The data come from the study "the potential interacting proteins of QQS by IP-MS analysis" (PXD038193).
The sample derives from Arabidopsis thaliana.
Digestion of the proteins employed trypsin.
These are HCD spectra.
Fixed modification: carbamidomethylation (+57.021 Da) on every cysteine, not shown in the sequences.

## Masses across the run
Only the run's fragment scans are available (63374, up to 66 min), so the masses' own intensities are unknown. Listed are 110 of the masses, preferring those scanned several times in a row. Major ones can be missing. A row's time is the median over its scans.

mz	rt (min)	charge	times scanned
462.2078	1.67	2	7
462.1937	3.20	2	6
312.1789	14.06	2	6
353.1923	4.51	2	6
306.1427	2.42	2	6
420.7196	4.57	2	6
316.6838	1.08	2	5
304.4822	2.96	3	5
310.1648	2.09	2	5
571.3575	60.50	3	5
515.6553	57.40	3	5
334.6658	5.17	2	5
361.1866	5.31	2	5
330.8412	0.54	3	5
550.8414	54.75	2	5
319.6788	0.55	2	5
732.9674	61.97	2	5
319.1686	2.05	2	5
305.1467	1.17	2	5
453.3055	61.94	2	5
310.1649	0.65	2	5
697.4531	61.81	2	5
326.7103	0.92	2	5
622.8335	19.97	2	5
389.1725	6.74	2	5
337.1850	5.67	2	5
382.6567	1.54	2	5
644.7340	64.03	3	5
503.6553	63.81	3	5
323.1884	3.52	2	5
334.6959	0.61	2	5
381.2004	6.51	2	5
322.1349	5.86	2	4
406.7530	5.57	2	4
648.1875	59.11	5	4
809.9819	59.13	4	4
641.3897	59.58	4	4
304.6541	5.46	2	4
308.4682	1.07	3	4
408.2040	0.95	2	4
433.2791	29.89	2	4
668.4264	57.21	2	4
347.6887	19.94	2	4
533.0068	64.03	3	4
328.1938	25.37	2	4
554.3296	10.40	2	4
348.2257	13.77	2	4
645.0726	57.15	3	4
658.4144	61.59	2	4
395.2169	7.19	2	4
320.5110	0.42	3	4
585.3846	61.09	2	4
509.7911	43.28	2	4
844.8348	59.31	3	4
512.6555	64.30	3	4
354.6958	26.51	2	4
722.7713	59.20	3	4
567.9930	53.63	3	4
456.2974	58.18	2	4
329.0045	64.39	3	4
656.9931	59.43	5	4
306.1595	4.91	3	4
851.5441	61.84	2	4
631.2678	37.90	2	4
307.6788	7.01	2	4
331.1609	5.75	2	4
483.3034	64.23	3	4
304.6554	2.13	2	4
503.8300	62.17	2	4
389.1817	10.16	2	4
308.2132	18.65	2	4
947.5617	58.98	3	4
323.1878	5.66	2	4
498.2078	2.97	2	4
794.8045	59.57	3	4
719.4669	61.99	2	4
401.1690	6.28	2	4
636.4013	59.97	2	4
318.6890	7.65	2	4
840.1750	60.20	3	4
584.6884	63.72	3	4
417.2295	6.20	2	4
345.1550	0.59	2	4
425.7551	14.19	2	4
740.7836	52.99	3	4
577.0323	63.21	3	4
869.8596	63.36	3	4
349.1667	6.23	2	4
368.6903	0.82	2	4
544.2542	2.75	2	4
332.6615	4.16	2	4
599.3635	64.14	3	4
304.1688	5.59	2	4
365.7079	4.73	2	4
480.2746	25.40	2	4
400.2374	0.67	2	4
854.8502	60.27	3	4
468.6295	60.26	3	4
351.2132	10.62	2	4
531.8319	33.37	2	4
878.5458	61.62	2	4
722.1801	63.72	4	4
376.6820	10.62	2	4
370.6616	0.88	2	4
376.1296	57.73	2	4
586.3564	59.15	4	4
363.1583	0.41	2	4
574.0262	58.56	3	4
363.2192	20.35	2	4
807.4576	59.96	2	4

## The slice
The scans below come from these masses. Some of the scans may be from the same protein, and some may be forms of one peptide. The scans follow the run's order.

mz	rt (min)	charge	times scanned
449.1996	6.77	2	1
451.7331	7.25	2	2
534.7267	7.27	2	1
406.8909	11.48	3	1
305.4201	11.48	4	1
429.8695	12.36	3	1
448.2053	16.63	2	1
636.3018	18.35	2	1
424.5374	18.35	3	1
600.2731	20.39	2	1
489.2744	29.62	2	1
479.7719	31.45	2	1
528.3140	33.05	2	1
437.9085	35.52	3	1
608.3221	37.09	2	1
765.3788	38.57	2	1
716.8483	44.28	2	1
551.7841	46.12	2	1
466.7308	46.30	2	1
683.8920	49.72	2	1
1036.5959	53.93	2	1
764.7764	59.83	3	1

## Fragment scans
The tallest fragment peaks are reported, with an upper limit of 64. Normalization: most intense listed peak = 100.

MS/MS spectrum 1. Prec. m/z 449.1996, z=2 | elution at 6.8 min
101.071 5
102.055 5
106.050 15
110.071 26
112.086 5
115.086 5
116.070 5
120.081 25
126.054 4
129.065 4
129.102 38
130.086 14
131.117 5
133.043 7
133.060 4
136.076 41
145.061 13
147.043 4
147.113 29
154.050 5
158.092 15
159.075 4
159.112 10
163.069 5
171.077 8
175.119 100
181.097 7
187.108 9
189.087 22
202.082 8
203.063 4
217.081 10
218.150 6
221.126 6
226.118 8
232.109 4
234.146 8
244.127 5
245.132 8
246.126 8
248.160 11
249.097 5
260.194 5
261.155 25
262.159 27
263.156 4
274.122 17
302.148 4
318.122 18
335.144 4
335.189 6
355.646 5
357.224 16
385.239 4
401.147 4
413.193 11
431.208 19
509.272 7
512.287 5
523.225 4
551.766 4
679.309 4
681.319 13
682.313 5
Fragment assignments: 147.113 (y1 +K) | 218.150 (y2 +A) | 509.272 (y5 +YGA) | 681.319 (y7 +GD) | 217.081 (b2 +SE) | 129.102 (y1-H2O) | 130.086 (y1-NH3) | 189.087 (a2) | 102.055 (imm. E) | 136.076 (imm. Y)
Sequence: SEGDYGAAK
How sure: medium

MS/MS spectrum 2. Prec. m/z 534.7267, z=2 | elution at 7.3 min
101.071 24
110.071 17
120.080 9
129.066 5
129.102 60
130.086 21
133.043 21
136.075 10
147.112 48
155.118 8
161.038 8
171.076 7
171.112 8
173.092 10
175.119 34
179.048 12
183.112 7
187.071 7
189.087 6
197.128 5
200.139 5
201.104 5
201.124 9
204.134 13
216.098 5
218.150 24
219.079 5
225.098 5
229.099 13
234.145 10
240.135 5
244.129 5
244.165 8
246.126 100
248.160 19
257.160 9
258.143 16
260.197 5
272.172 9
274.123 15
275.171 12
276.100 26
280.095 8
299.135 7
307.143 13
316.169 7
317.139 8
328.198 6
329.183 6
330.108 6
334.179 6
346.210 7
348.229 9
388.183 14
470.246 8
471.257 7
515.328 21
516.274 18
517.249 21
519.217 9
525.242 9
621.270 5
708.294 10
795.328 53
Fragment assignments: 147.112 (y1 +K) | 218.150 (y2 +A) | 621.270 (y5 +CEN) | 708.294 (y6 +S) | 795.328 (y7 +S) | 274.123 (b2 +CI) | 129.102 (y1-H2O) | 130.086 (y1-NH3) | 200.139 (y2-H2O) | 201.124 (y2-NH3) | 133.043 (a1) | 246.126 (a2)
Sequence: CISSCENAK
How sure: high

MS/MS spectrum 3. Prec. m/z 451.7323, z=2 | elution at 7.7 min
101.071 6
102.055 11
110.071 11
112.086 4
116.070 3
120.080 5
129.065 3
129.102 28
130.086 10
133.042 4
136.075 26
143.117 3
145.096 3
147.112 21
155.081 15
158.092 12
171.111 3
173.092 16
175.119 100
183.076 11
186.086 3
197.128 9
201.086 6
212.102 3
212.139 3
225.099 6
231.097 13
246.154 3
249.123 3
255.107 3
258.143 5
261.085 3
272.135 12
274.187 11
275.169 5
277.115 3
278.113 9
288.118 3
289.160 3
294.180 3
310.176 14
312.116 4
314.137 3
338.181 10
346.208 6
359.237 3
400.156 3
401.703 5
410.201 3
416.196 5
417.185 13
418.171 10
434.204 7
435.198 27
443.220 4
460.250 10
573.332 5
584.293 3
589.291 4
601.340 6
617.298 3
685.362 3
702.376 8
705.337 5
Fragment assignments: 147.112 (y1 +K) | 275.169 (y2 +Q) | 346.208 (y3 +A) | 460.250 (y4 +N) | 573.332 (y5 +L) | 702.376 (y6 +E) | 201.086 (b2 +EA) | 129.102 (y1-H2O) | 130.086 (y1-NH3) | 258.143 (y2-NH3) | 183.076 (b2-H2O) | 312.116 (b3-H2O) | 102.055 (a1) | 173.092 (a2) | 101.071 (imm. Q)
Sequence: EAELNAQK
How sure: high

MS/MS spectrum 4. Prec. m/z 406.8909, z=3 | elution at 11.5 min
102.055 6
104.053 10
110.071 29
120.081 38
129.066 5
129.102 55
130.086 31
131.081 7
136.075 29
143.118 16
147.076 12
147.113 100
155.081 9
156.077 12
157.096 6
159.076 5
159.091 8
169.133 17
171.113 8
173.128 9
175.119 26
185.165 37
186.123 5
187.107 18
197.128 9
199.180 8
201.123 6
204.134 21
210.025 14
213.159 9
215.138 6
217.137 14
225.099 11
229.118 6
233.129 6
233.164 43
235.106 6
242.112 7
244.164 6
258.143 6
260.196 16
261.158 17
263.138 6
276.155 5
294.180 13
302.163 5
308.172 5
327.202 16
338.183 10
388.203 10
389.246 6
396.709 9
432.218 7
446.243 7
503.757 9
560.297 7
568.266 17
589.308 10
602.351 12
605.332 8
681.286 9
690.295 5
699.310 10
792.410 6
Fragment assignments: 147.113 (y1 +K) | 204.134 (y2 +G) | 792.410 (y7) | 396.709 (y7 2+) | 446.243 (y8 2+ +V) | 503.757 (y9 2+ +D) | 560.297 (y10 2+ +L) | 213.159 (b2 +VL) | 129.102 (y1-H2O) | 130.086 (y1-NH3) | 186.123 (y2-H2O) | 187.107 (y2-NH3) | 185.165 (a2) | 308.172 (internal HIG) | 110.071 (imm. H)
Sequence: VLDVSHNHIGK
How sure: high

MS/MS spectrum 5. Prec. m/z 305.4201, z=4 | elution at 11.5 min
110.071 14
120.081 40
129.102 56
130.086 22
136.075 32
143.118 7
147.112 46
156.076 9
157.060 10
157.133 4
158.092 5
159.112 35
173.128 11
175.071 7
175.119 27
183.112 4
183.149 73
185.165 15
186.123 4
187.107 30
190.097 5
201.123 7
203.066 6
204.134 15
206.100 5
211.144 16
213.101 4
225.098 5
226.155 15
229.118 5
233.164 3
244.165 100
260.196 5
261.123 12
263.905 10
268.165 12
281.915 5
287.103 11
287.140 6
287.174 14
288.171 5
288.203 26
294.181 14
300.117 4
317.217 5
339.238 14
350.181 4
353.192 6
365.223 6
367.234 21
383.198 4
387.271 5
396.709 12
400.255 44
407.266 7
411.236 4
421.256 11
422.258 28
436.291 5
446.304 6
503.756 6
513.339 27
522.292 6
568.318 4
The same neutral mass as scan 4, at another charge and at about the same time. The peaks in common include scan 4's y1, y2, y7 2+ and y9 2+.
Fragment assignments: 147.112 (y1 +K) | 204.134 (y2 +G) | 317.217 (y3 +I) | 159.112 (y3 2+) | 568.318 (y5 +NH) | 353.192 (y6 2+ +H) | 396.709 (y7 2+ +S) | 503.756 (y9 2+ +DV) | 383.198 (b7 2+) | 129.102 (y1-H2O) | 130.086 (y1-NH3) | 186.123 (y2-H2O) | 187.107 (y2-NH3) | 185.165 (a2) | 110.071 (imm. H)
Sequence: VLDVSHNHIGK
How sure: high

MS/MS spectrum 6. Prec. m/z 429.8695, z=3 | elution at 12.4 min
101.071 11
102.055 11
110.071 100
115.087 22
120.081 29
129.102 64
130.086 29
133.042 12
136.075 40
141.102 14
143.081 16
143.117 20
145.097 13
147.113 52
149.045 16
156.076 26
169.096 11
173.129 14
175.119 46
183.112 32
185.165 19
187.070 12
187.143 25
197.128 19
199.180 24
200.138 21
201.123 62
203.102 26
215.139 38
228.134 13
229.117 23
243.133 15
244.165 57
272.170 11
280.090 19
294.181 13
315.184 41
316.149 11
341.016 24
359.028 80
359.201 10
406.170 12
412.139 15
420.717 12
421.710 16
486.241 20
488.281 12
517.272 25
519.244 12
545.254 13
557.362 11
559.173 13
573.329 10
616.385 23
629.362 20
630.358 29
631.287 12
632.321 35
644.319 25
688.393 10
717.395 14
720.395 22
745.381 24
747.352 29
Fragment assignments: 175.119 (y1 +R) | 517.272 (y4 +ENV) | 630.358 (y5 +L) | 412.139 (b3 +HCN) | 559.173 (b4 +M[Oxidation]) | 280.090 (b4 2+) | 102.055 (imm. E) | 110.071 (imm. H) | 133.042 (imm. C(cam))
Sequence: HCNM[Oxidation]VLENVR
How sure: fairly high

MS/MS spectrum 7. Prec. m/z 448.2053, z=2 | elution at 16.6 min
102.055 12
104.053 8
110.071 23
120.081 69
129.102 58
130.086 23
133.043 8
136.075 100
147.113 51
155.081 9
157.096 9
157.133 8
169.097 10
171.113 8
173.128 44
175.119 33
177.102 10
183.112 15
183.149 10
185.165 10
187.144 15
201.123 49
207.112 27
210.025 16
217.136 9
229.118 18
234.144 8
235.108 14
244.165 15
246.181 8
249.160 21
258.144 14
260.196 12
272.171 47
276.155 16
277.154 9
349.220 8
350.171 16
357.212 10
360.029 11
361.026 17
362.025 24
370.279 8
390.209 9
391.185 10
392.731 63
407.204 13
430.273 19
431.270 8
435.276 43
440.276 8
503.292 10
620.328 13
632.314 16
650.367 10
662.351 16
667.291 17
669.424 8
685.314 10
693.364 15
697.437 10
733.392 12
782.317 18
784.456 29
Fragment assignments: 147.113 (y1 +K) | 276.155 (y2 +E) | 391.185 (y3 +D) | 667.291 (y5 +FE) | 782.317 (y6 +D) | 229.118 (b2 +LD) | 129.102 (y1-H2O) | 130.086 (y1-NH3) | 258.144 (y2-H2O) | 201.123 (a2) | 102.055 (imm. E) | 120.081 (imm. F)
Sequence: LDFEDEK
How sure: fairly high
Other contenders: IDFEDEK [very low]
Mass alone cannot separate the I and L versions.

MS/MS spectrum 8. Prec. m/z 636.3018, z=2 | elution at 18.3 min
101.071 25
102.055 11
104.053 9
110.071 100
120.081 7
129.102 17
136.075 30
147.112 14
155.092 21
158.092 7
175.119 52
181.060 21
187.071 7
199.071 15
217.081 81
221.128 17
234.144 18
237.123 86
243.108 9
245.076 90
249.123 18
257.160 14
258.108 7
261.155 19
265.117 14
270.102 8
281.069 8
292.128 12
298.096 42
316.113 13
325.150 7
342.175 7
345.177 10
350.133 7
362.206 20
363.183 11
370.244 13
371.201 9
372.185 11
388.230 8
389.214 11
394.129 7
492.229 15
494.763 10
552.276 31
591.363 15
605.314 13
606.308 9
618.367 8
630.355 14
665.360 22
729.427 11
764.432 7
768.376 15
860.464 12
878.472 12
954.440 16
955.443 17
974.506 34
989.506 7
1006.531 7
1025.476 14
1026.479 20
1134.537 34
Fragment assignments: 175.119 (y1 +R) | 388.230 (y3 +NV) | 630.355 (y5 +LE) | 729.427 (y6 +V) | 860.464 (y7 +M) | 974.506 (y8 +N) | 1134.537 (y9 +C) | 298.096 (b2 +HC) | 158.092 (y1-NH3) | 257.160 (y2-NH3) | 371.201 (y3-NH3) | 394.129 (b3-H2O) | 270.102 (a2) | 102.055 (imm. E) | 104.053 (imm. M) | 110.071 (imm. H)
Sequence: HCNMVLENVR
How sure: high
Probable second peptide in the scan: DEAGEYLEESK (2+, m/z 635.27): 147.112 (y1) | 234.144 (y2) | 245.076 (b2) | 316.113 (b3) | 492.229 (y4) | 605.314 (y5) | 768.376 (y6) | 954.440 (y8) | 1025.476 (y9)

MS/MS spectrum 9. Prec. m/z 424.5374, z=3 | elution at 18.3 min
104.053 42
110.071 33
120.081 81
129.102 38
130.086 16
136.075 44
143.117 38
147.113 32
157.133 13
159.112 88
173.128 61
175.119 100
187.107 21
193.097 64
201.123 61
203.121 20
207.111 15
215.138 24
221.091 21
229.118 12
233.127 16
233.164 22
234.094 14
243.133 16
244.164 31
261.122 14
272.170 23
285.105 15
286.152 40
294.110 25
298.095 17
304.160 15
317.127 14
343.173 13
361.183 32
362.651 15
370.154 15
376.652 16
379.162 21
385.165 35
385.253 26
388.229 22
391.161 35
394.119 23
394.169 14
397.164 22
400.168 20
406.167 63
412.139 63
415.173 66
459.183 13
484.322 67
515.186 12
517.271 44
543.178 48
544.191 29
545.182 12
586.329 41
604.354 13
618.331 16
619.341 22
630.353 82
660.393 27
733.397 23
The same neutral mass as scan 8, at another charge and at about the same time. Shared peaks include scan 8's b2, y1, y3 and y5.
Fragment assignments: 175.119 (y1 +R) | 388.229 (y3 +NV) | 517.271 (y4 +E) | 630.353 (y5 +L) | 298.095 (b2 +HC) | 412.139 (b3 +N) | 543.178 (b4 +M) | 515.186 (a4) | 104.053 (imm. M) | 110.071 (imm. H)
Sequence: HCNMVLENVR
How sure: high

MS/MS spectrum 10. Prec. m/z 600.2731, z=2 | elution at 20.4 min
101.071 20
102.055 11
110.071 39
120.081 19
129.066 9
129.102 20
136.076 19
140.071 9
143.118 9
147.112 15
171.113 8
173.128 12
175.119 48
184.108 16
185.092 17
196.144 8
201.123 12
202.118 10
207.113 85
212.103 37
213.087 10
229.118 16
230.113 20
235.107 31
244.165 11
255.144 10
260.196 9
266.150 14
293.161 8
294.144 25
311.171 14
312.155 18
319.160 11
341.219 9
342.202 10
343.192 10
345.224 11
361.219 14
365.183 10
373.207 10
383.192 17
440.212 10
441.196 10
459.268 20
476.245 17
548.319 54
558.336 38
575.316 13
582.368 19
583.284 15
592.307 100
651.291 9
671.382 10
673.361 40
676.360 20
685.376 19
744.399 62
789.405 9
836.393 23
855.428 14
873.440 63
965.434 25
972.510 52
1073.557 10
Fragment assignments: 175.119 (y1 +R) | 361.219 (y3 +SV) | 476.245 (y4 +D) | 575.316 (y5 +V) | 676.360 (y6 +T) | 836.393 (y7 +C) | 965.434 (y8 +E) | 235.107 (b2 +SF) | 207.113 (a2) | 102.055 (imm. E) | 120.081 (imm. F)
Sequence: SFECTVDSVR
How sure: high

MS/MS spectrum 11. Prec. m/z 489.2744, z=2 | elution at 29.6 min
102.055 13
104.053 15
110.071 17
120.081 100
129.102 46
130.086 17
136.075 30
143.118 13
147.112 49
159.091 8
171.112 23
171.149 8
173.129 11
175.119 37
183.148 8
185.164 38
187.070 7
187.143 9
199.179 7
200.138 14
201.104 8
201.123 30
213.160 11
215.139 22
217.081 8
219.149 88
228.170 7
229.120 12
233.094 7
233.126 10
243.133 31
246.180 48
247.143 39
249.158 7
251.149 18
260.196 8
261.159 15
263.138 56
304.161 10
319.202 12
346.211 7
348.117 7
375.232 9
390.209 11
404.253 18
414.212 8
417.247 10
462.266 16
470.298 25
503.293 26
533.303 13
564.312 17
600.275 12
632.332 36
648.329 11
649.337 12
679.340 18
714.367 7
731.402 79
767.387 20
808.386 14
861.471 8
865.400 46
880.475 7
Fragment assignments: 175.119 (y1 +R) | 390.209 (y3 +TN) | 503.293 (y4 +L) | 632.332 (y5 +E) | 731.402 (y6 +V) | 247.143 (b2 +FV) | 346.211 (b3 +V) | 714.367 (y6-NH3) | 219.149 (a2) | 102.055 (imm. E) | 120.081 (imm. F)
Sequence: FVVELTNR
How sure: high
Probable second peptide in the scan: LHYADLTDASSLR (3+, m/z 487.92): 251.149 (b2) | 375.232 (y3) | 414.212 (b3) | 462.266 (y4) | 533.303 (y5) | 600.275 (b5) | 648.329 (y6)

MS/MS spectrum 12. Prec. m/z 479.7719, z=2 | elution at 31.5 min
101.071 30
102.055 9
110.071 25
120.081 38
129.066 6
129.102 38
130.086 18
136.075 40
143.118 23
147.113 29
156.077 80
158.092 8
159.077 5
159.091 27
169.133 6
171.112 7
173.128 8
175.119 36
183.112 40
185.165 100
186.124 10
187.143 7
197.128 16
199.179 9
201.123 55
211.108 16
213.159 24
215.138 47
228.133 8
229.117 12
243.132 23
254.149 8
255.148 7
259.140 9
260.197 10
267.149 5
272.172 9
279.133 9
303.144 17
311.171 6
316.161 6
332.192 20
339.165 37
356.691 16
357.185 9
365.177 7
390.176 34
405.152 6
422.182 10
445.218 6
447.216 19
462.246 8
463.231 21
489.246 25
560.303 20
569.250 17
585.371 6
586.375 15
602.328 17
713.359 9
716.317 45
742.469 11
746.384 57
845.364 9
Fragment assignments: 147.113 (y1 +K) | 332.192 (y3 +GQ) | 447.216 (y4 +D) | 560.303 (y5 +L) | 746.384 (y6 +W) | 213.159 (b2 +LV) | 129.102 (y1-H2O) | 130.086 (y1-NH3) | 365.177 (y6-NH3 2+) | 185.165 (a2) | 101.071 (imm. Q) | 159.091 (imm. W)
Sequence: LVWLDGQK
How sure: high

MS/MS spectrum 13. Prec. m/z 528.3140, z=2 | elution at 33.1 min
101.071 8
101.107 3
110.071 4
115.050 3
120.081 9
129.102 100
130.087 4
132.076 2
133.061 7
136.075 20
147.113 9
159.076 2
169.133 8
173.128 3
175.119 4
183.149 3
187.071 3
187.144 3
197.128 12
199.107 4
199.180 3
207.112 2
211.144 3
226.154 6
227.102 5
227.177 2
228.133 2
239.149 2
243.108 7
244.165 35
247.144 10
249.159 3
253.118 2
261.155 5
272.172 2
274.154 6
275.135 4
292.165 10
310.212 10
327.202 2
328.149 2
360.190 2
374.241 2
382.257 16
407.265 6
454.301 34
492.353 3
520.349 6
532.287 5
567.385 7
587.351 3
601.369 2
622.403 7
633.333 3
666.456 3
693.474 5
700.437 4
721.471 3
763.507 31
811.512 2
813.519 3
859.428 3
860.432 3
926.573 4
Fragment assignments: 147.113 (y1 +K) | 261.155 (y2 +N) | 374.241 (y3 +L) | 587.351 (y5 +NV) | 700.437 (y6 +L) | 813.519 (y7 +L) | 407.265 (y7 2+) | 115.050 (b2 +GG) | 243.108 (b3 +Q) | 129.102 (y1-H2O) | 130.087 (y1-NH3) | 101.071 (imm. Q) | 101.107 (imm. K)
Sequence: GGQLLNVLNK
How sure: fairly high

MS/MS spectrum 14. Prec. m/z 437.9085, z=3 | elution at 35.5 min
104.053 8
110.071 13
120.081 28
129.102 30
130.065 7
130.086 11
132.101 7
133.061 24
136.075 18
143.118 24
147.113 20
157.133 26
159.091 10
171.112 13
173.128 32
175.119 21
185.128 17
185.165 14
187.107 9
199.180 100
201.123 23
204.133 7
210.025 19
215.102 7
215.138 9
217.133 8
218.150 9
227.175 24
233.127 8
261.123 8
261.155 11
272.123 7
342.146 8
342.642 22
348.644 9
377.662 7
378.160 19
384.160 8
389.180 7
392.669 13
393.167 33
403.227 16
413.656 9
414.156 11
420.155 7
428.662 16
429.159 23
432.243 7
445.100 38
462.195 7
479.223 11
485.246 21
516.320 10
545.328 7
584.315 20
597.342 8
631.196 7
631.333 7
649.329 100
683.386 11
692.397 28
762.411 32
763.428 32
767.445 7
Fragment assignments: 147.113 (y1 +K) | 204.133 (y2 +G) | 485.246 (y5 +GSH) | 584.315 (y6 +V) | 683.386 (y7 +V) | 171.112 (b2 +LG) | 129.102 (y1-H2O) | 130.086 (y1-NH3) | 187.107 (y2-NH3) | 143.118 (a2) | 104.053 (imm. M) | 110.071 (imm. H)
Sequence: LGVDMLVVGSHGK
How sure: fairly high
Probable second peptide in the scan: LAFIDVAK (2+, m/z 438.76): 185.128 (b2) | 218.150 (y2) | 432.243 (y4) | 545.328 (y5) | 692.397 (y6) | 763.428 (y7)

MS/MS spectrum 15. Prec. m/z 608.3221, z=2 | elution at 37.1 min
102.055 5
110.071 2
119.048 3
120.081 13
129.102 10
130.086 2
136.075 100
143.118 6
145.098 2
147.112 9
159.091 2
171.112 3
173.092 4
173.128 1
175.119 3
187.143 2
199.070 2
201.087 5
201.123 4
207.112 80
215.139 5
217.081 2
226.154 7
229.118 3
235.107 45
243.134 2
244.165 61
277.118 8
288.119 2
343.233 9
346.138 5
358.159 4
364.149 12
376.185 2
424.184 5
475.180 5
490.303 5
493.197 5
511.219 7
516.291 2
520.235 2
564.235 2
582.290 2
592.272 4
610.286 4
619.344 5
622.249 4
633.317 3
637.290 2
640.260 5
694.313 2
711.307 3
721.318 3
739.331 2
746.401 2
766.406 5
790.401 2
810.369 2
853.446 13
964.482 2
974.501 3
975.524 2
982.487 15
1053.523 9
Fragment assignments: nothing assigned
Sequence: unidentified
Several fragments fit a peptide of similar m/z: YAESFEFVPK (2+, m/z 608.80): 147.112 (y1) | 235.107 (b2) | 244.165 (y2) | 343.233 (y3) | 364.149 (b3) | 490.303 (y4) | 619.344 (y5) | 853.446 (y7) | 982.487 (y8) | 1053.523 (y9)

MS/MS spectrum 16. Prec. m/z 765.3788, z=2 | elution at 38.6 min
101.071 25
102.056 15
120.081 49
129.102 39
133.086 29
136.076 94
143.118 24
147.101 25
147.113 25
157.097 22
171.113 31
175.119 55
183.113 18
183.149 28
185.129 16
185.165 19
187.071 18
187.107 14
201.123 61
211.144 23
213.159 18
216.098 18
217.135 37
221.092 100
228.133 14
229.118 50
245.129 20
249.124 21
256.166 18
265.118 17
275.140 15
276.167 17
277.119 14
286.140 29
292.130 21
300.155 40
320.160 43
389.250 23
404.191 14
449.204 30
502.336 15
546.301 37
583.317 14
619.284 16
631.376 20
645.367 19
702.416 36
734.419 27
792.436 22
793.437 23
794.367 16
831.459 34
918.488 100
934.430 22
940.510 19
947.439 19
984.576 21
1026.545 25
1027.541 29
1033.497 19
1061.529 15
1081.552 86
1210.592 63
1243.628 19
Fragment assignments: 175.119 (y1 +R) | 276.167 (y2 +T) | 389.250 (y3 +L) | 502.336 (y4 +I) | 631.376 (y5 +E) | 702.416 (y6 +A) | 831.459 (y7 +E) | 918.488 (y8 +S) | 1081.552 (y9 +Y) | 1210.592 (y10 +E) | 221.092 (b2 +YG) | 320.160 (b3 +V) | 449.204 (b4 +E) | 286.140 (internal GVE) | 102.056 (imm. E) | 136.076 (imm. Y)
Sequence: YGVEYSEAEILTR
How sure: high

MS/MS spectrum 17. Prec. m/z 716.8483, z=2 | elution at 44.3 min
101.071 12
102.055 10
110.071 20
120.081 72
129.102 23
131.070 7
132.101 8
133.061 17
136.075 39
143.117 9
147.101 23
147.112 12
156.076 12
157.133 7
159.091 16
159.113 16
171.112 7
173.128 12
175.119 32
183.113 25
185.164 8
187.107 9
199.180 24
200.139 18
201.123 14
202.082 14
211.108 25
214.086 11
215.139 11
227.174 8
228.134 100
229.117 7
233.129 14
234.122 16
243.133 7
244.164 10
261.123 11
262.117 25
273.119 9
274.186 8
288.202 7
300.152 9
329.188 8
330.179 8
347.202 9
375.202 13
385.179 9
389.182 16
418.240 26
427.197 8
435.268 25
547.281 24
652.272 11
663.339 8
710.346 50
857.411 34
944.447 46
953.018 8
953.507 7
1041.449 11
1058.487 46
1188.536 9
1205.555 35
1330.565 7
Fragment assignments: 175.119 (y1 +R) | 347.202 (y3 +TA) | 418.240 (y4 +A) | 547.281 (y5 +E) | 710.346 (y6 +Y) | 857.411 (y7 +F) | 944.447 (y8 +S) | 1058.487 (y9 +N) | 1205.555 (y10 +F) | 228.134 (b2 +LN) | 375.202 (b3 +F) | 330.179 (y3-NH3) | 1188.536 (y10-NH3) | 211.108 (b2-NH3) | 200.139 (a2) | 202.082 (internal NS) | 234.122 (internal NF-CO) | 262.117 (internal NF) | 102.055 (imm. E) | 120.081 (imm. F) | 136.075 (imm. Y)
Sequence: LNFNSFYEATAR
How sure: high

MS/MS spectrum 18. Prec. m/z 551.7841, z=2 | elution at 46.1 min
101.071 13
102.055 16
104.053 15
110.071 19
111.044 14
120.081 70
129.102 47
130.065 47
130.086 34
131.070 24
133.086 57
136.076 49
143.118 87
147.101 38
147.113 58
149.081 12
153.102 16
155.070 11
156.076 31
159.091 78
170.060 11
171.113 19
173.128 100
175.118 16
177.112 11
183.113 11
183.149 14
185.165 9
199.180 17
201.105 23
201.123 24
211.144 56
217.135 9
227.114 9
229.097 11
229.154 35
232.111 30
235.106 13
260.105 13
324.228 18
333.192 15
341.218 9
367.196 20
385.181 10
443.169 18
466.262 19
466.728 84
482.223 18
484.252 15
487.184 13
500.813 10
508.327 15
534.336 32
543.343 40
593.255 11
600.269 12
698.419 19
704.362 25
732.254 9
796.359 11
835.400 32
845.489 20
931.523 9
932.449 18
Fragment assignments: 147.113 (y1 +K) | 333.192 (y2 +W) | 704.362 (y5 +EEL) | 835.400 (y6 +M) | 932.449 (y7 +P) | 466.728 (y7 2+) | 171.113 (b2 +GI) | 129.102 (y1-H2O) | 130.086 (y1-NH3) | 153.102 (b2-H2O) | 143.118 (a2) | 487.184 (internal PMEE) | 600.269 (internal PMEEL) | 102.055 (imm. E) | 104.053 (imm. M) | 159.091 (imm. W)
Sequence: GIPMEELWK
How sure: high

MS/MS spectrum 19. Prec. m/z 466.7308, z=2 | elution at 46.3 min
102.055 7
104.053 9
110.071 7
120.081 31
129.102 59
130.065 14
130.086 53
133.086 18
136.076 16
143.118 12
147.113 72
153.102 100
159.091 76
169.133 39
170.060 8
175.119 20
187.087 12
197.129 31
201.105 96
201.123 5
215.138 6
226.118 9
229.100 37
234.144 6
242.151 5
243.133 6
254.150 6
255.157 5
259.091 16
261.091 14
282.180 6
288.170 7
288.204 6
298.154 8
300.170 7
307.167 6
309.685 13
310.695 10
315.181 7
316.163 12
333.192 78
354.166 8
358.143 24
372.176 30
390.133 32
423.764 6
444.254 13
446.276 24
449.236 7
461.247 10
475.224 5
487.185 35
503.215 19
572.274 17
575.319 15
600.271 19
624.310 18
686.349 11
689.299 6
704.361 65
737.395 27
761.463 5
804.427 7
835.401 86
Against scan 18, this peptide measures about 170.11 Da lighter. Shared peaks include scan 18's y1, y2, y5 and y6.
Fragment assignments: 147.113 (y1 +K) | 333.192 (y2 +W) | 446.276 (y3 +L) | 575.319 (y4 +E) | 704.361 (y5 +E) | 835.401 (y6 +M) | 229.100 (b2 +PM) | 358.143 (b3 +E) | 487.185 (b4 +E) | 600.271 (b5 +L) | 129.102 (y1-H2O) | 130.086 (y1-NH3) | 315.181 (y2-H2O) | 316.163 (y2-NH3) | 686.349 (y5-H2O) | 201.105 (a2) | 572.274 (a5) | 215.138 (internal EL-CO) | 243.133 (internal EL) | 259.091 (internal EE) | 261.091 (internal ME) | 300.170 (internal LW) | 354.166 (internal EEL-H2O) | 372.176 (internal EEL) | 390.133 (internal MEE) | 503.215 (internal MEEL) | 102.055 (imm. E) | 104.053 (imm. M) | 159.091 (imm. W)
Sequence: PMEELWK
How sure: high

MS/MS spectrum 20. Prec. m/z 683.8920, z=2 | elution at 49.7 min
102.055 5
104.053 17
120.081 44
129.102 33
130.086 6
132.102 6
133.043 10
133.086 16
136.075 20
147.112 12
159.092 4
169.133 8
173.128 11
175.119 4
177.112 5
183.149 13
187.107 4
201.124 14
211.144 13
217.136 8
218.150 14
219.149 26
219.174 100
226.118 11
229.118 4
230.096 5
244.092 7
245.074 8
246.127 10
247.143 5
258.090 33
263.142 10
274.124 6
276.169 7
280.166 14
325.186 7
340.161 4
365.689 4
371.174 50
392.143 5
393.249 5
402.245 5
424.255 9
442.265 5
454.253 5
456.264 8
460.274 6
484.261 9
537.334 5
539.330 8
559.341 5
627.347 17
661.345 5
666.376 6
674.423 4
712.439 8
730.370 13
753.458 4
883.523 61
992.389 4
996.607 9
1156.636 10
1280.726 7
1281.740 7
Fragment assignments: 147.112 (y1 +K) | 218.150 (y2 +A) | 460.274 (y4 +LE) | 559.341 (y5 +V) | 883.523 (y8 +PQV) | 442.265 (y8 2+) | 996.607 (y9 +I) | 1156.636 (y10 +C) | 627.347 (y11 2+ +P) | 211.144 (b2 +LP) | 371.174 (b3 +C) | 484.261 (b4 +I) | 129.102 (y1-H2O) | 130.086 (y1-NH3) | 201.124 (y2-NH3) | 183.149 (a2) | 456.264 (a4) | 325.186 (internal PQV) | 424.255 (internal PQVV) | 666.376 (internal PQVVLE) | 102.055 (imm. E) | 133.043 (imm. C(cam))
Sequence: LPCIPQVVLEAK
How sure: high

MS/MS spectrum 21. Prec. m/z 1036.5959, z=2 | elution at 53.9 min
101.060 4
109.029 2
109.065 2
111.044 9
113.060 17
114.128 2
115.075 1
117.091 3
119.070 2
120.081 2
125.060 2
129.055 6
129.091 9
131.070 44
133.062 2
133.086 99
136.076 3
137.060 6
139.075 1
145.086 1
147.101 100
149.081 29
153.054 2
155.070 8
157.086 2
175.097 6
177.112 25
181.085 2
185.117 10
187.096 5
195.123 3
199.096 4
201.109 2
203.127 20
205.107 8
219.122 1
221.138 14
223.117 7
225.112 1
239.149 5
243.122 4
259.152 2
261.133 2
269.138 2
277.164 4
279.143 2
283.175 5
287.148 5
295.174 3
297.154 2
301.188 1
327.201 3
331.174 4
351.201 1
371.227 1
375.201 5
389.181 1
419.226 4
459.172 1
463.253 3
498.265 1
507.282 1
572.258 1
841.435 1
Fragment assignments: nothing assigned
Sequence: no confident match

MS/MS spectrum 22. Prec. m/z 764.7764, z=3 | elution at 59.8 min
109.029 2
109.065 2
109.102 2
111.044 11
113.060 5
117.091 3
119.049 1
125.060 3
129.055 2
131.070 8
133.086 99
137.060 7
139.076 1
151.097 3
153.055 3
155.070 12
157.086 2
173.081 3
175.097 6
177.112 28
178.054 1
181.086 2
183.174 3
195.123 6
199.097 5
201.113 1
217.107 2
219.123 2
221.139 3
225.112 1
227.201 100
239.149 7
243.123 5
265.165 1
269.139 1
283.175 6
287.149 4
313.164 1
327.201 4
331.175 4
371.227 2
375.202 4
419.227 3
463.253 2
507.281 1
Fragment assignments: nothing assigned
Sequence: not identified

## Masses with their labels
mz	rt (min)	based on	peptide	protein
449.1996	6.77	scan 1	SEGDYGAAK (uncertain)	rps5, if the peptide is right
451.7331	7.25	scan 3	EAELNAQK	HSP70-9
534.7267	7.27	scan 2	CISSCENAK	NOT11
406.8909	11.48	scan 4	VLDVSHNHIGK	RGTA1
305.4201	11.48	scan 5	VLDVSHNHIGK	RGTA1
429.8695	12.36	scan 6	HCNM[Oxidation]VLENVR	snRNP core protein D2 (A0A5S9XN75)
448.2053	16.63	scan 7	LDFEDEK	RING-type E3 ubiquitin transferase (A0A7G2ERR4)
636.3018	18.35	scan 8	HCNMVLENVR	snRNP core protein D2 (A0A5S9XN75)
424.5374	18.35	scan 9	HCNMVLENVR	snRNP core protein D2 (A0A5S9XN75)
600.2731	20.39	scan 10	SFECTVDSVR	GCP4
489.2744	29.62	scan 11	FVVELTNR	RGTA1
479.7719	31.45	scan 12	LVWLDGQK	RGTA1
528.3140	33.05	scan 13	GGQLLNVLNK	GCP4
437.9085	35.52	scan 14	LGVDMLVVGSHGK	hypothetical protein (A0A178W6R0)
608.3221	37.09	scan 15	unknown	-
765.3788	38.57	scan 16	YGVEYSEAEILTR	Haloacid dehalogenase-like hydrolase (HAD) superfamily protein (Q9ZVB6)
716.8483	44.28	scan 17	LNFNSFYEATAR	GCP4
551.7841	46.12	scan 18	GIPMEELWK	rps5
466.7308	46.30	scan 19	PMEELWK	rps5
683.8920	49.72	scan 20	LPCIPQVVLEAK	At1g50920
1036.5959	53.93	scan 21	unknown	-
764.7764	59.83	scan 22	unknown	-

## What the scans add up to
- Scans 4, 5, 11 and 12: 3 peptides of Geranylgeranyl transferase type-2 subunit alpha 1 (RGTA1, Q8VYB7). These scans cover residues 148-155, 584-594 and 667-674 of its 678 residues.
- Scans 10, 13 and 17: 3 peptides of Gamma-tubulin complex component 4 (GCP4, Q9M350). These scans cover residues 178-187, 375-384 and 720-731 of its 745 residues.
- Scans 18 and 19: 2 peptides of Small ribosomal subunit protein uS5c (rps5, P93014). These scans cover residues 295-303 of its 303 residues. Scan 1 may belong here too.